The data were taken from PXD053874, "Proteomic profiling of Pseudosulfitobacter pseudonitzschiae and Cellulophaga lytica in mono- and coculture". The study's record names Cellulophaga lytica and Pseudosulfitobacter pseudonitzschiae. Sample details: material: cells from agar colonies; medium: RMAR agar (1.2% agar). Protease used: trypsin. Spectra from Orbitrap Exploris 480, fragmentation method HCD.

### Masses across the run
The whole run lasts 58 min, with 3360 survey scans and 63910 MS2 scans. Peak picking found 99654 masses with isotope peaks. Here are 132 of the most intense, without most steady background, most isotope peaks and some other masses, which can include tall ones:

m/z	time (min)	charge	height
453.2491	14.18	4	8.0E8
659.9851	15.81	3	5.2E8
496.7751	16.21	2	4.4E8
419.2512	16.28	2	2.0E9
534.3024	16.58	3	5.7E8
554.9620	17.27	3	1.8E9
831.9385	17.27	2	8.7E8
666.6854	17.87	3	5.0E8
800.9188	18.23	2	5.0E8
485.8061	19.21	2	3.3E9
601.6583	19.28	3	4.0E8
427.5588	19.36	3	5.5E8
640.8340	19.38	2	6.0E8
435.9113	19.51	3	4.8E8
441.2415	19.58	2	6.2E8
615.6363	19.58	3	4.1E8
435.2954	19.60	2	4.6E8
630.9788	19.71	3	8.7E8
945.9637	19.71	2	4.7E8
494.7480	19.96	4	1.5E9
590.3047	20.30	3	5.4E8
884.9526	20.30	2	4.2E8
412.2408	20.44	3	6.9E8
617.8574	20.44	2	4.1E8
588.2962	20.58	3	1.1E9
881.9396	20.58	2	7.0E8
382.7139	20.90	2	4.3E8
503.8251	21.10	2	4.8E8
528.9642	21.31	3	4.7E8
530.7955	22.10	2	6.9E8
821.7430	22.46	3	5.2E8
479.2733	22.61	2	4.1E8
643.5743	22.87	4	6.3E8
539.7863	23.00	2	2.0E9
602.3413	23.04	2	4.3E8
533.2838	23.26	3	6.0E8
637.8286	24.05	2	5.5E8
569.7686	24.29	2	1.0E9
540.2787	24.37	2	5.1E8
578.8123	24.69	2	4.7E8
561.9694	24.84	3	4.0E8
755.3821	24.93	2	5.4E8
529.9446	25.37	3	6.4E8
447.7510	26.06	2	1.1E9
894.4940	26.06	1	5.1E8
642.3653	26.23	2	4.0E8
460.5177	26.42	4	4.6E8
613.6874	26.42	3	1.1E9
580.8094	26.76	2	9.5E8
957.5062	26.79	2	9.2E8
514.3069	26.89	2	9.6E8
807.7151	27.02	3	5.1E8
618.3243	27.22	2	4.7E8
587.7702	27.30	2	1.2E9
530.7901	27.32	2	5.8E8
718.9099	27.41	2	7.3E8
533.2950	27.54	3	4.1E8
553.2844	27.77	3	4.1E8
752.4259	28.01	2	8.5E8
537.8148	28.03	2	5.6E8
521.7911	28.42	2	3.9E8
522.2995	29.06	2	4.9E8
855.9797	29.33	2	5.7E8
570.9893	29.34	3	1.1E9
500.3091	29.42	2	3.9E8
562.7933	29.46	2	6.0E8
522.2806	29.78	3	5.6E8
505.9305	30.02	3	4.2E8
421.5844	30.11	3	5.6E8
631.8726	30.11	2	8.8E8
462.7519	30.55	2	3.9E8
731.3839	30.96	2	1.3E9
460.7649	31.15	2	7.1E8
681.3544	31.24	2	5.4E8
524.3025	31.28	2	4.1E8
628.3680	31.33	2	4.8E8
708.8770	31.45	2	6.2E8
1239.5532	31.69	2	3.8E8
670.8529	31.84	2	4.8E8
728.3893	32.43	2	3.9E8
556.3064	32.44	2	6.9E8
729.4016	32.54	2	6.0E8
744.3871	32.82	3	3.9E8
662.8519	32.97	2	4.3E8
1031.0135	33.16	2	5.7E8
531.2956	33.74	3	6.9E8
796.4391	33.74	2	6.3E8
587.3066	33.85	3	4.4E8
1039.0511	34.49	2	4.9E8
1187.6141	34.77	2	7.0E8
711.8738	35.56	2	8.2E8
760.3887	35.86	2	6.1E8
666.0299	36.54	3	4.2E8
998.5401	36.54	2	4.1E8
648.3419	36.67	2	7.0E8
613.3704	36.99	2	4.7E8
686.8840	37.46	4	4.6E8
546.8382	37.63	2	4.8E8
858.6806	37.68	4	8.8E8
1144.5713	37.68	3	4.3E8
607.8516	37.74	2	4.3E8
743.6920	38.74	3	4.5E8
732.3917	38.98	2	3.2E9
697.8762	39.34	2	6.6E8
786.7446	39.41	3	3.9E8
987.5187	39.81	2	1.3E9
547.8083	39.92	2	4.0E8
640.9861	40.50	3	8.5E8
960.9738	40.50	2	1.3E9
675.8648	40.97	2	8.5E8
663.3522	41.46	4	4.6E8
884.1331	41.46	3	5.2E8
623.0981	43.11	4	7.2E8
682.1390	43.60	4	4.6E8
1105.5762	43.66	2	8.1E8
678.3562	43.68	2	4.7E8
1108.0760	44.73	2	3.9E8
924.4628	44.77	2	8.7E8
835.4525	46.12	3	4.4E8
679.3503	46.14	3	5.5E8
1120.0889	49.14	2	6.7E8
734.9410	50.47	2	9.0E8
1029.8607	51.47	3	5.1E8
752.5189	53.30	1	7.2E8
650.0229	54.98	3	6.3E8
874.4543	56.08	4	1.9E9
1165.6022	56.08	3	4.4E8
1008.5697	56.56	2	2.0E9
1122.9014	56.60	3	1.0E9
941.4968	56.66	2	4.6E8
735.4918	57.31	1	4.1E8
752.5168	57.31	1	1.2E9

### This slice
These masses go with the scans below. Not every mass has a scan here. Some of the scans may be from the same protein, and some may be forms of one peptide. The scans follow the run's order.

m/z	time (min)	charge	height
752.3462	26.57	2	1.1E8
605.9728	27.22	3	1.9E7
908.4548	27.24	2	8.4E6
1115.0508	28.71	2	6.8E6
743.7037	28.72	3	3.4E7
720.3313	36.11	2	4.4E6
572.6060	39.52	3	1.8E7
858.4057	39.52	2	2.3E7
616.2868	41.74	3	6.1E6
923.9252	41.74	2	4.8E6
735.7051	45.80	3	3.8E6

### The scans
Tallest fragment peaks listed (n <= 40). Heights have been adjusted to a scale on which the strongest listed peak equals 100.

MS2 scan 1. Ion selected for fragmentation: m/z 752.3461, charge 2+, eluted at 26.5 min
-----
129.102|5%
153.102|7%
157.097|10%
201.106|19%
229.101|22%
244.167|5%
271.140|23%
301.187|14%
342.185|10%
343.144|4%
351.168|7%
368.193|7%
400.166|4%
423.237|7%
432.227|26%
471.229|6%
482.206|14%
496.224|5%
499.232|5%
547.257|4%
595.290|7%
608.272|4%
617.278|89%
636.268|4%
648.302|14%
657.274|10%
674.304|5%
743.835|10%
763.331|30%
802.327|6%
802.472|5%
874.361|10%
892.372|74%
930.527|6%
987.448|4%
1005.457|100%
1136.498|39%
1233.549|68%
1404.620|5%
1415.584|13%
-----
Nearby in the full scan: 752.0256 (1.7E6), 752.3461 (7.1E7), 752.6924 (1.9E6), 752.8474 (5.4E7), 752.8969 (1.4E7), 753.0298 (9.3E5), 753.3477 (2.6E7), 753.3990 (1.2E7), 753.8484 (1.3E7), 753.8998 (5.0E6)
ID: VGNPMLEDTDMGPK, probability 99%
Source protein: Lactaldehyde dehydrogenase (Celly_0411, F0RIC0)
Fragment matches: 1005.457 -> y9+, 617.278 -> y11++, 892.372 -> y8+, 1233.549 -> y11+, 1136.498 -> y10+, 763.331 -> y7+, 432.227 -> y4+, 271.140 -> b3+, 229.101 -> internal PM, 201.106 -> internal PM-CO, 648.302 -> y6+, 301.187 -> y3+, 482.206 -> b5-NH3+, 342.185 -> internal PML, 157.097 -> b2+, 874.361 -> y8-H2O+, 743.835 -> parent-NH3++, 351.168 -> b4-NH3+, 595.290 -> b6-NH3+, 368.193 -> b4+, 471.229 -> internal PMLE, 674.304 -> y12++, 1404.620 -> y13+, 499.232 -> b5+, 244.167 -> y2+, 129.102 -> a2+, 608.272 -> y11-H2O++, 343.144 -> internal NPM, 547.257 -> y5+, 400.166 -> internal GNPM, 987.448 -> y9-H2O+

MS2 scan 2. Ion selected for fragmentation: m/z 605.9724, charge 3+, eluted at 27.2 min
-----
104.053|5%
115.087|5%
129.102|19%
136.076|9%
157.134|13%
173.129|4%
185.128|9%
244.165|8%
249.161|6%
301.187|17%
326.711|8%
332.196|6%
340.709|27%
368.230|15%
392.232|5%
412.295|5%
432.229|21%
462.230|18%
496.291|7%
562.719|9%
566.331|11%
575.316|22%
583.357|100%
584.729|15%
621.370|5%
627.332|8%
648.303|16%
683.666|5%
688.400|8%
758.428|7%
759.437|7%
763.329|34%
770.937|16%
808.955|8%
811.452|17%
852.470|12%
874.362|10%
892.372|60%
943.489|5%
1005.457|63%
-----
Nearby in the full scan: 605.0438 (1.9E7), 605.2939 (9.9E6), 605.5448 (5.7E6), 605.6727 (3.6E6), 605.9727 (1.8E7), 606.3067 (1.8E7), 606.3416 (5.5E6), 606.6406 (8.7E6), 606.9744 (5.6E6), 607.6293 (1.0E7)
Compared with scan 1, the neutral mass is about 312.22 Da heavier. The peaks in common include that scan's y2+, y3+, y4+, y6+, y7+, y8+ and y9+. Moved by the same mass: scan 1's b3+ to 583.357 (b6+ here), b5+ to 811.452 (b8+ here).
ID: ALKVGNPMLEDTDMGPK, probability 99%
Source protein: Lactaldehyde dehydrogenase (Celly_0411, F0RIC0)
Fragment matches: 583.357 -> b6+, 1005.457 -> y9+, 892.372 -> y8+, 763.329 -> y7+, 340.709 -> b7++, 432.229 -> y4+, 129.102 -> y1-H2O+, 301.187 -> y3+, 811.452 -> b8+, 648.303 -> y6+, 157.134 -> a2+, 566.331 -> b6-NH3+, 874.362 -> y8-H2O+, 185.128 -> b2+, 244.165 -> y2+, 332.196 -> b7-NH3++, 104.053 -> immonium M, 412.295 -> b4+

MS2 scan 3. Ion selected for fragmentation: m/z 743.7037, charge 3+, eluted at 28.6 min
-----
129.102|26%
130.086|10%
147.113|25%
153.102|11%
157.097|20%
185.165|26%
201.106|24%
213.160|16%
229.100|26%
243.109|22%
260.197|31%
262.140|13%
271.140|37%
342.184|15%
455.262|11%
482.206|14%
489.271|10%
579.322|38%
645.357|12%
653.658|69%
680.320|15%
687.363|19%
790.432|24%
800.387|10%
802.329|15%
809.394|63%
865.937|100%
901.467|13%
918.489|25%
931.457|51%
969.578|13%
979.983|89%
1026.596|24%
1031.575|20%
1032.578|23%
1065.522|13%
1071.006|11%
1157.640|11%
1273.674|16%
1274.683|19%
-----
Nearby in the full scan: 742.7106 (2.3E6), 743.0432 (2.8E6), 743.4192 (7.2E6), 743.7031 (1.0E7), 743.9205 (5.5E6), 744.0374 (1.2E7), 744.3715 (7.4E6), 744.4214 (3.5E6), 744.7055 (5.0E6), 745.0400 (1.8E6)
Relative to scan 1, this peptide measures about 725.41 Da heavier. Recurring here: scan 1's b2+ and b3+. Moved by the same mass, divided by the ion's charge: scan 1's y2+ to 969.578 (y9+ here), y3+ to 1026.596 (y10+ here), y4+ to 1157.640 (y11+ here), y11++ to 979.983 (y18++ here).
ID: VGNPMLEDTDMGPKVNAAELK, probability 99%
Source protein: Lactaldehyde dehydrogenase (Celly_0411, F0RIC0)
Fragment matches: 865.937 -> y16++, 979.983 -> y18++, 653.658 -> y18+++, 809.394 -> y15++, 931.457 -> y17++, 579.322 -> y11++, 271.140 -> b3+, 260.197 -> y2+, 229.100 -> internal PM, 129.102 -> a2+, 147.113 -> y1+, 201.106 -> internal PM-CO, 1026.596 -> y10+, 157.097 -> b2+, 687.363 -> y13++, 342.184 -> internal PML, 482.206 -> b5-NH3+, 1065.522 -> y20++, 969.578 -> y9+, 645.357 -> y6+, 1157.640 -> y11+, 800.387 -> y15-H2O++, 130.086 -> y1-NH3+
Probably co-isolated: LVNQLQSTLNIDK, charge 2, m/z 743.42; its peaks: 213.160 -> b2+, 262.140 -> y2+, 455.262 -> b4+, 489.271 -> y4+, 790.432 -> y7+, 918.489 -> y8+, 1031.575 -> y9+, 1273.674 -> y11+

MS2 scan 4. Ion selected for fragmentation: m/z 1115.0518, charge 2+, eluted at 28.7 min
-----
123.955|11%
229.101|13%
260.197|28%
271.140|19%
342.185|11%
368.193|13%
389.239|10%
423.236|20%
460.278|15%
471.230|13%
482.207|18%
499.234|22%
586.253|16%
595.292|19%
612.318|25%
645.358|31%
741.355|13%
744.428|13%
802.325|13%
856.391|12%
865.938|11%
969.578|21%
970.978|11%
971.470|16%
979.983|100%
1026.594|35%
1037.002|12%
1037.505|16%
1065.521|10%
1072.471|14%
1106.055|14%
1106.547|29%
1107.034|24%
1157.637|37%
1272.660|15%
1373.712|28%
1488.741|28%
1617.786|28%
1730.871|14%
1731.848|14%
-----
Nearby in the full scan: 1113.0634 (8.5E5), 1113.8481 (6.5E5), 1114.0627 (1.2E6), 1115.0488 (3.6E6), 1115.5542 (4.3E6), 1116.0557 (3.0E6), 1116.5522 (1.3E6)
Same neutral mass as scan 3, at another charge and at about the same time. Recurring here: that scan's y2+, y6+, y9+, y10+, y11+, y16++, y18++ and y20++.
ID: VGNPMLEDTDMGPKVNAAELK, probability 99%
Source protein: Lactaldehyde dehydrogenase (Celly_0411, F0RIC0)
Fragment matches: 979.983 -> y18++, 1157.637 -> y11+, 1026.594 -> y10+, 645.358 -> y6+, 1106.547 -> parent-NH3++, 1373.712 -> y13+, 1617.786 -> y15+, 260.197 -> y2+, 1488.741 -> y14+, 612.318 -> b6+, 499.234 -> b5+, 969.578 -> y9+, 595.292 -> b6-NH3+, 271.140 -> b3+, 482.207 -> b5-NH3+, 1037.505 -> y19++ 13C, 586.253 -> internal PMLED, 971.470 -> y18-NH3++, 1272.660 -> y12+, 460.278 -> y4+, 1072.471 -> b10+, 1730.871 -> y16+, 1106.055 -> parent-H2O++, 471.230 -> internal PMLE, 229.101 -> internal PM, 741.355 -> b7+, 744.428 -> y7+, 368.193 -> b4+, 856.391 -> b8+, 1037.002 -> y19++, 970.978 -> y18-H2O++, 865.938 -> y16++, 342.185 -> internal PML, 1065.521 -> y20++, 389.239 -> y3+

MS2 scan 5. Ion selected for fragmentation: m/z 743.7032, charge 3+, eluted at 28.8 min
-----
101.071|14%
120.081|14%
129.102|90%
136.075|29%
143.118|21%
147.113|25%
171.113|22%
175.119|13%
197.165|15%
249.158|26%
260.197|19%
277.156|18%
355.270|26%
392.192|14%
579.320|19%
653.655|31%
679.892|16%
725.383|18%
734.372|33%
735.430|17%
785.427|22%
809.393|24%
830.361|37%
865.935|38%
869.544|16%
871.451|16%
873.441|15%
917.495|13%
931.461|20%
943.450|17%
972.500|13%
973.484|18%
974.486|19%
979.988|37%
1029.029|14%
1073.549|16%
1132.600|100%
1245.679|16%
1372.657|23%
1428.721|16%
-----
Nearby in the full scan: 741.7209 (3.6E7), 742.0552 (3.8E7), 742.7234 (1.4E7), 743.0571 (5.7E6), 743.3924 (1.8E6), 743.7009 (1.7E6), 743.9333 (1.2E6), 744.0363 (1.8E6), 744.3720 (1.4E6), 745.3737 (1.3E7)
The same neutral mass as scan 4, at another charge and at about the same time. Recurring here: that scan's y2+, y16++ and y18++.
ID: VGNPMLEDTDMGPKVNAAELK, probability 90%
Source protein: Lactaldehyde dehydrogenase (Celly_0411, F0RIC0)
Fragment matches: 129.102 -> a2+, 865.935 -> y16++, 979.988 -> y18++, 653.655 -> y18+++, 147.113 -> y1+, 809.393 -> y15++, 931.461 -> y17++, 579.320 -> y11++, 260.197 -> y2+

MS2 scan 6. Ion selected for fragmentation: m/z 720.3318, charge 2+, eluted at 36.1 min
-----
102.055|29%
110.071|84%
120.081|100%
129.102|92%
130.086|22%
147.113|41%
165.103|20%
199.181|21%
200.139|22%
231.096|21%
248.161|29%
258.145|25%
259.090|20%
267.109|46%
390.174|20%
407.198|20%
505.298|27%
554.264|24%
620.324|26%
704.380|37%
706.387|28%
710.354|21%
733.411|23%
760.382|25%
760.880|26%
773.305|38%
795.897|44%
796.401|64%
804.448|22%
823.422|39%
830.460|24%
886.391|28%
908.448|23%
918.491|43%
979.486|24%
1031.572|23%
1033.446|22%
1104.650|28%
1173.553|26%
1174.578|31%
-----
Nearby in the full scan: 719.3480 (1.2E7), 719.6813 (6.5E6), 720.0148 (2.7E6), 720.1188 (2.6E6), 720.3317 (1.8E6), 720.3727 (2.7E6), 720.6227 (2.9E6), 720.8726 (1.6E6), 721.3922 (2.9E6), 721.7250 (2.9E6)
ID: HEDIYDIFMEK, probability 99%
Source protein: Lactaldehyde dehydrogenase (Celly_0411, F0RIC0)
Fragment matches: 120.081 -> immonium F, 129.102 -> y1-H2O+, 110.071 -> immonium H, 267.109 -> b2+, 147.113 -> y1+, 773.305 -> b6+, 102.055 -> immonium E, 886.391 -> b7+, 1173.553 -> y9+, 258.145 -> y2-H2O+, 554.264 -> y4+, 130.086 -> y1-NH3+, 1033.446 -> b8+, 407.198 -> y3+, 390.174 -> y3-NH3+

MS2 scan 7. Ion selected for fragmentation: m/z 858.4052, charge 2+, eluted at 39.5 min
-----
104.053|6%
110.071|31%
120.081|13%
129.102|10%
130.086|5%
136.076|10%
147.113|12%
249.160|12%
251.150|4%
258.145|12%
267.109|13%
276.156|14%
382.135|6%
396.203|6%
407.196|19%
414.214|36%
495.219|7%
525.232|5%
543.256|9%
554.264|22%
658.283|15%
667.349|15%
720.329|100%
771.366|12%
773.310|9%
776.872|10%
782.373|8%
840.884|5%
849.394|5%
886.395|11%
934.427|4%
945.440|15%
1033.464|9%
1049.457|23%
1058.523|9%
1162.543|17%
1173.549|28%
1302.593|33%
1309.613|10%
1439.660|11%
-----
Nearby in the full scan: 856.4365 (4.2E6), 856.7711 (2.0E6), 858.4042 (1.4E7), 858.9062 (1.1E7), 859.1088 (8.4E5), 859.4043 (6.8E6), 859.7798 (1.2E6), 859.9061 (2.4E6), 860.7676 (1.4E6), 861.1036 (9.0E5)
Relative to scan 6, the neutral mass is about 276.15 Da heavier. Shared peaks include scan 6's y1+, y3+, y4+ and y9+. Shifted by that mass: that scan's b2+ to 543.256 (b4+ here), b6+ to 1049.457 (b8+ here), b7+ to 1162.543 (b9+ here), b8+ to 1309.613 (b10+ here).
ID: YLHEDIYDIFMEK, probability 99%
Source protein: Lactaldehyde dehydrogenase (Celly_0411, F0RIC0)
Fragment matches: 720.329 -> y11++, 414.214 -> b3+, 1302.593 -> y10+, 110.071 -> immonium H, 1173.549 -> y9+, 1049.457 -> b8+, 554.264 -> y4+, 407.196 -> y3+, 1162.543 -> b9+, 667.349 -> y5+, 658.283 -> b5+, 945.440 -> y7+, 276.156 -> y2+, 267.109 -> internal HE, 120.081 -> immonium F, 147.113 -> y1+, 258.145 -> y2-H2O+, 249.160 -> a2+, 771.366 -> b6+, 1439.660 -> y11+, 1309.613 -> b10+, 776.872 -> y12++, 136.076 -> immonium Y, 129.102 -> y1-H2O+, 543.256 -> b4+, 1058.523 -> y8+, 782.373 -> y6+, 495.219 -> internal LHED, 396.203 -> b3-H2O+, 382.135 -> internal HED, 104.053 -> immonium M, 130.086 -> y1-NH3+, 525.232 -> b8++, 849.394 -> parent-H2O++, 934.427 -> b7+, 251.150 -> internal LH

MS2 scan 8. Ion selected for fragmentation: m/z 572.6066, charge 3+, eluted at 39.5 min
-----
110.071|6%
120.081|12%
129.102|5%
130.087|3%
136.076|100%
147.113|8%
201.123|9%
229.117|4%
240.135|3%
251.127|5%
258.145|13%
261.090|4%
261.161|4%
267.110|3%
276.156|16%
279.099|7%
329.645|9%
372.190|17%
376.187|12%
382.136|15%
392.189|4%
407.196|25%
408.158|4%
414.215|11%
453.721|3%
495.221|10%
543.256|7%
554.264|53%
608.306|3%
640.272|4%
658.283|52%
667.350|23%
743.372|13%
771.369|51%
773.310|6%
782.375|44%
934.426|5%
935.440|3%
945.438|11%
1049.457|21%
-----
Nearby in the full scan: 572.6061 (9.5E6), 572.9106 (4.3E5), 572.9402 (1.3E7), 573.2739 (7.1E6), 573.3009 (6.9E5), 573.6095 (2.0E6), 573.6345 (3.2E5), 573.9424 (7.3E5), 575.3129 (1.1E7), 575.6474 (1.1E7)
The same neutral mass as scan 7, in a different charge state and at about the same time. Shared peaks include that scan's b8+, y1+, y2+, y3+, y4+, y5+, y6+ and y7+.
ID: YLHEDIYDIFMEK, probability 99%
Source protein: Lactaldehyde dehydrogenase (Celly_0411, F0RIC0)
Fragment matches: 136.076 -> immonium Y, 554.264 -> y4+, 658.283 -> b5+, 771.369 -> b6+, 782.375 -> y6+, 407.196 -> y3+, 667.350 -> y5+, 1049.457 -> b8+, 276.156 -> y2+, 382.136 -> internal HED, 258.145 -> y2-H2O+, 743.372 -> a6+, 376.187 -> internal DIF, 120.081 -> immonium F, 414.215 -> b3+, 945.438 -> y7+, 495.221 -> internal LHED, 201.123 -> internal DI-CO, 329.645 -> b5++, 147.113 -> y1+, 279.099 -> internal YD, 543.256 -> b4+, 110.071 -> immonium H, 129.102 -> y1-H2O+, 934.426 -> b7+, 229.117 -> internal DI, 408.158 -> internal FME, 640.272 -> b5-H2O+, 261.161 -> internal IF, 261.090 -> internal ME, 267.110 -> internal HE, 130.087 -> y1-NH3+

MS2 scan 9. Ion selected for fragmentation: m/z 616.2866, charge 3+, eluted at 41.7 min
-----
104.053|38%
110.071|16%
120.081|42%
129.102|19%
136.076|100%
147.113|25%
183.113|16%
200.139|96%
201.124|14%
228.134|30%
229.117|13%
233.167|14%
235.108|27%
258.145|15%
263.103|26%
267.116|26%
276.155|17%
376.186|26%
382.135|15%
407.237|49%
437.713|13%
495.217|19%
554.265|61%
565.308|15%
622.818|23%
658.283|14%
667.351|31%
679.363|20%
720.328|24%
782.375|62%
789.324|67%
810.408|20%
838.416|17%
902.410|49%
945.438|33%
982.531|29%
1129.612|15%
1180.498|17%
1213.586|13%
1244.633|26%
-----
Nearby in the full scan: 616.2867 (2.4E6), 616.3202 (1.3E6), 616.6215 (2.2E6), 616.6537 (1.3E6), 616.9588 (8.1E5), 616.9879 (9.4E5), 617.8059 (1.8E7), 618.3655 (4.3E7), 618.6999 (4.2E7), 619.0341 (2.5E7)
Against scan 8, this peptide measures about 131.04 Da heavier. Recurring here: scan 8's y1+, y2+, y4+, y5+, y6+ and y7+. Shifted by that mass: scan 8's b5+ to 789.324 (b6+ here), b6+ to 902.410 (b7+ here), b8+ to 1180.498 (b9+ here).
ID: MYLHEDIYDIFMEK, probability 99%
Source protein: Lactaldehyde dehydrogenase (Celly_0411, F0RIC0)
Fragment matches: 136.076 -> immonium Y, 789.324 -> b6+, 782.375 -> y6+, 554.265 -> y4+, 902.410 -> b7+, 120.081 -> immonium F, 104.053 -> immonium M, 945.438 -> y7+, 667.351 -> y5+, 267.116 -> a2+, 376.186 -> internal DIF, 147.113 -> y1+, 720.328 -> y11++, 495.217 -> internal LHED, 129.102 -> y1-H2O+, 276.155 -> y2+, 1180.498 -> b9+, 110.071 -> immonium H, 258.145 -> y2-H2O+, 382.135 -> internal HED, 201.124 -> internal DI-CO, 229.117 -> internal DI

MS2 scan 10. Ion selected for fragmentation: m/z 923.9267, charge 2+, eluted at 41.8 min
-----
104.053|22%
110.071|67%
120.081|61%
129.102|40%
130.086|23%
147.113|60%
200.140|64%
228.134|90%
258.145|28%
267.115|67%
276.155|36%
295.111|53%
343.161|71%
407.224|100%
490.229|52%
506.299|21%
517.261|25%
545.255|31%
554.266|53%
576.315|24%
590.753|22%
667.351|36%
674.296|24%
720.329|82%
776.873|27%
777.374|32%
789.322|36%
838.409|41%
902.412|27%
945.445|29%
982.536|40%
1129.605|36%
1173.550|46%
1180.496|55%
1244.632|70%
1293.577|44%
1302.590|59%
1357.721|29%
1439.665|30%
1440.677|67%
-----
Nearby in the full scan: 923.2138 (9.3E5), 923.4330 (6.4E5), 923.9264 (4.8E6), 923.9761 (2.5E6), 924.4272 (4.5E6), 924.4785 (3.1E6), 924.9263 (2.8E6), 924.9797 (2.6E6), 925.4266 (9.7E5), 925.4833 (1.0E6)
The same neutral mass as scan 9, in a different charge state and at about the same time. Shared peaks include that scan's b7+, b9+, y1+, y2+, y4+, y5+, y7+ and y11++.
ID: MYLHEDIYDIFMEK, probability 99%
Source protein: Lactaldehyde dehydrogenase (Celly_0411, F0RIC0)
Fragment matches: 720.329 -> y11++, 267.115 -> a2+, 110.071 -> immonium H, 120.081 -> immonium F, 147.113 -> y1+, 1302.590 -> y10+, 1180.496 -> b9+, 554.266 -> y4+, 295.111 -> b2+, 1173.550 -> y9+, 1293.577 -> b10+, 129.102 -> y1-H2O+, 276.155 -> y2+, 667.351 -> y5+, 789.322 -> b6+, 777.374 -> y12++ 13C, 545.255 -> b4+, 1439.665 -> y11+, 945.445 -> y7+, 258.145 -> y2-H2O+, 776.873 -> y12++, 902.412 -> b7+, 517.261 -> a4+, 674.296 -> b5+, 130.086 -> y1-NH3+, 104.053 -> immonium M, 590.753 -> b9++
Probably co-isolated: NLDFIDFGSGFKVPYK, charge 2, m/z 923.98; its peaks: 228.134 -> b2+, 343.161 -> b3+, 490.229 -> b4+, 506.299 -> y4+, 982.536 -> y9+, 1129.605 -> y10+, 1244.632 -> y11+, 1357.721 -> y12+

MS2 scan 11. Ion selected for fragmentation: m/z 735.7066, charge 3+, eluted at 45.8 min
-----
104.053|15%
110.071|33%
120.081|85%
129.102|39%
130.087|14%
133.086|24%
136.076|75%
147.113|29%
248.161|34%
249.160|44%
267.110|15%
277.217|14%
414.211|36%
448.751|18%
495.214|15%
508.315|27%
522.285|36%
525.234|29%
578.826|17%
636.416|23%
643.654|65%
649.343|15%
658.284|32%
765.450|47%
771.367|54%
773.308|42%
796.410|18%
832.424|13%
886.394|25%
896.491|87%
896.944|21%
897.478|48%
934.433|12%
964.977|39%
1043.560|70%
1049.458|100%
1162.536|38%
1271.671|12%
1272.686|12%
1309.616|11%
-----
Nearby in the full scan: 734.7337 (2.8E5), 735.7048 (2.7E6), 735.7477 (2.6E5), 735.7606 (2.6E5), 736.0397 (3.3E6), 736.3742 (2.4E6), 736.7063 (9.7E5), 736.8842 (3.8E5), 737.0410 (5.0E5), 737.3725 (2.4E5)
Against scan 8, the neutral mass is about 489.30 Da heavier. Recurring here: that scan's b3+, b5+, b6+, b7+, b8+ and y1+. Moved by the same mass: that scan's y2+ to 765.450 (y6+ here), y3+ to 896.491 (y7+ here), y4+ to 1043.560 (y8+ here), y6+ to 1271.671 (y10+ here).
ID: YLHEDIYDIFMEKFITK, probability 99%
Source protein: Lactaldehyde dehydrogenase (Celly_0411, F0RIC0)
Fragment matches: 1049.458 -> b8+, 896.491 -> y7+, 120.081 -> immonium F, 136.076 -> immonium Y, 1043.560 -> y8+, 643.654 -> y15+++, 771.367 -> b6+, 765.450 -> y6+, 249.160 -> a2+, 964.977 -> y15++, 129.102 -> y1-H2O+, 1162.536 -> b9+, 522.285 -> y8++, 414.211 -> b3+, 248.161 -> y2+, 110.071 -> immonium H, 658.284 -> b5+, 525.234 -> b8++, 147.113 -> y1+, 508.315 -> y4+, 448.751 -> y7++, 578.826 -> y9++, 267.110 -> internal HE, 104.053 -> immonium M, 130.087 -> y1-NH3+, 934.433 -> b7+, 1271.671 -> y10+, 1309.616 -> b10+

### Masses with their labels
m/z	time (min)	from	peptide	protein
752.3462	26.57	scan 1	VGNPMLEDTDMGPK	Lactaldehyde dehydrogenase (F0RIC0)
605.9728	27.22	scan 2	ALKVGNPMLEDTDMGPK	Lactaldehyde dehydrogenase (F0RIC0)
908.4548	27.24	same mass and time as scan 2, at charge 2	ALKVGNPMLEDTDMGPK	Lactaldehyde dehydrogenase (F0RIC0)
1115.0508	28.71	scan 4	VGNPMLEDTDMGPKVNAAELK	Lactaldehyde dehydrogenase (F0RIC0)
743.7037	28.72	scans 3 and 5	VGNPMLEDTDMGPKVNAAELK	Lactaldehyde dehydrogenase (F0RIC0)
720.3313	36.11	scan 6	HEDIYDIFMEK	Lactaldehyde dehydrogenase (F0RIC0)
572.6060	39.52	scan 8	YLHEDIYDIFMEK	Lactaldehyde dehydrogenase (F0RIC0)
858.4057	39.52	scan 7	YLHEDIYDIFMEK	Lactaldehyde dehydrogenase (F0RIC0)
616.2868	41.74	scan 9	MYLHEDIYDIFMEK	Lactaldehyde dehydrogenase (F0RIC0)
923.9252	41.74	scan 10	MYLHEDIYDIFMEK	Lactaldehyde dehydrogenase (F0RIC0)
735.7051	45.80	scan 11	YLHEDIYDIFMEKFITK	Lactaldehyde dehydrogenase (F0RIC0)

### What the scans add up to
- Scans 1, 2, 3, 4, 5, 6, 7, 8, 9, 10 and 11: 7 peptides of Lactaldehyde dehydrogenase (Celly_0411, F0RIC0). These scans cover residues 291-308 and 311-334 of its 484 residues.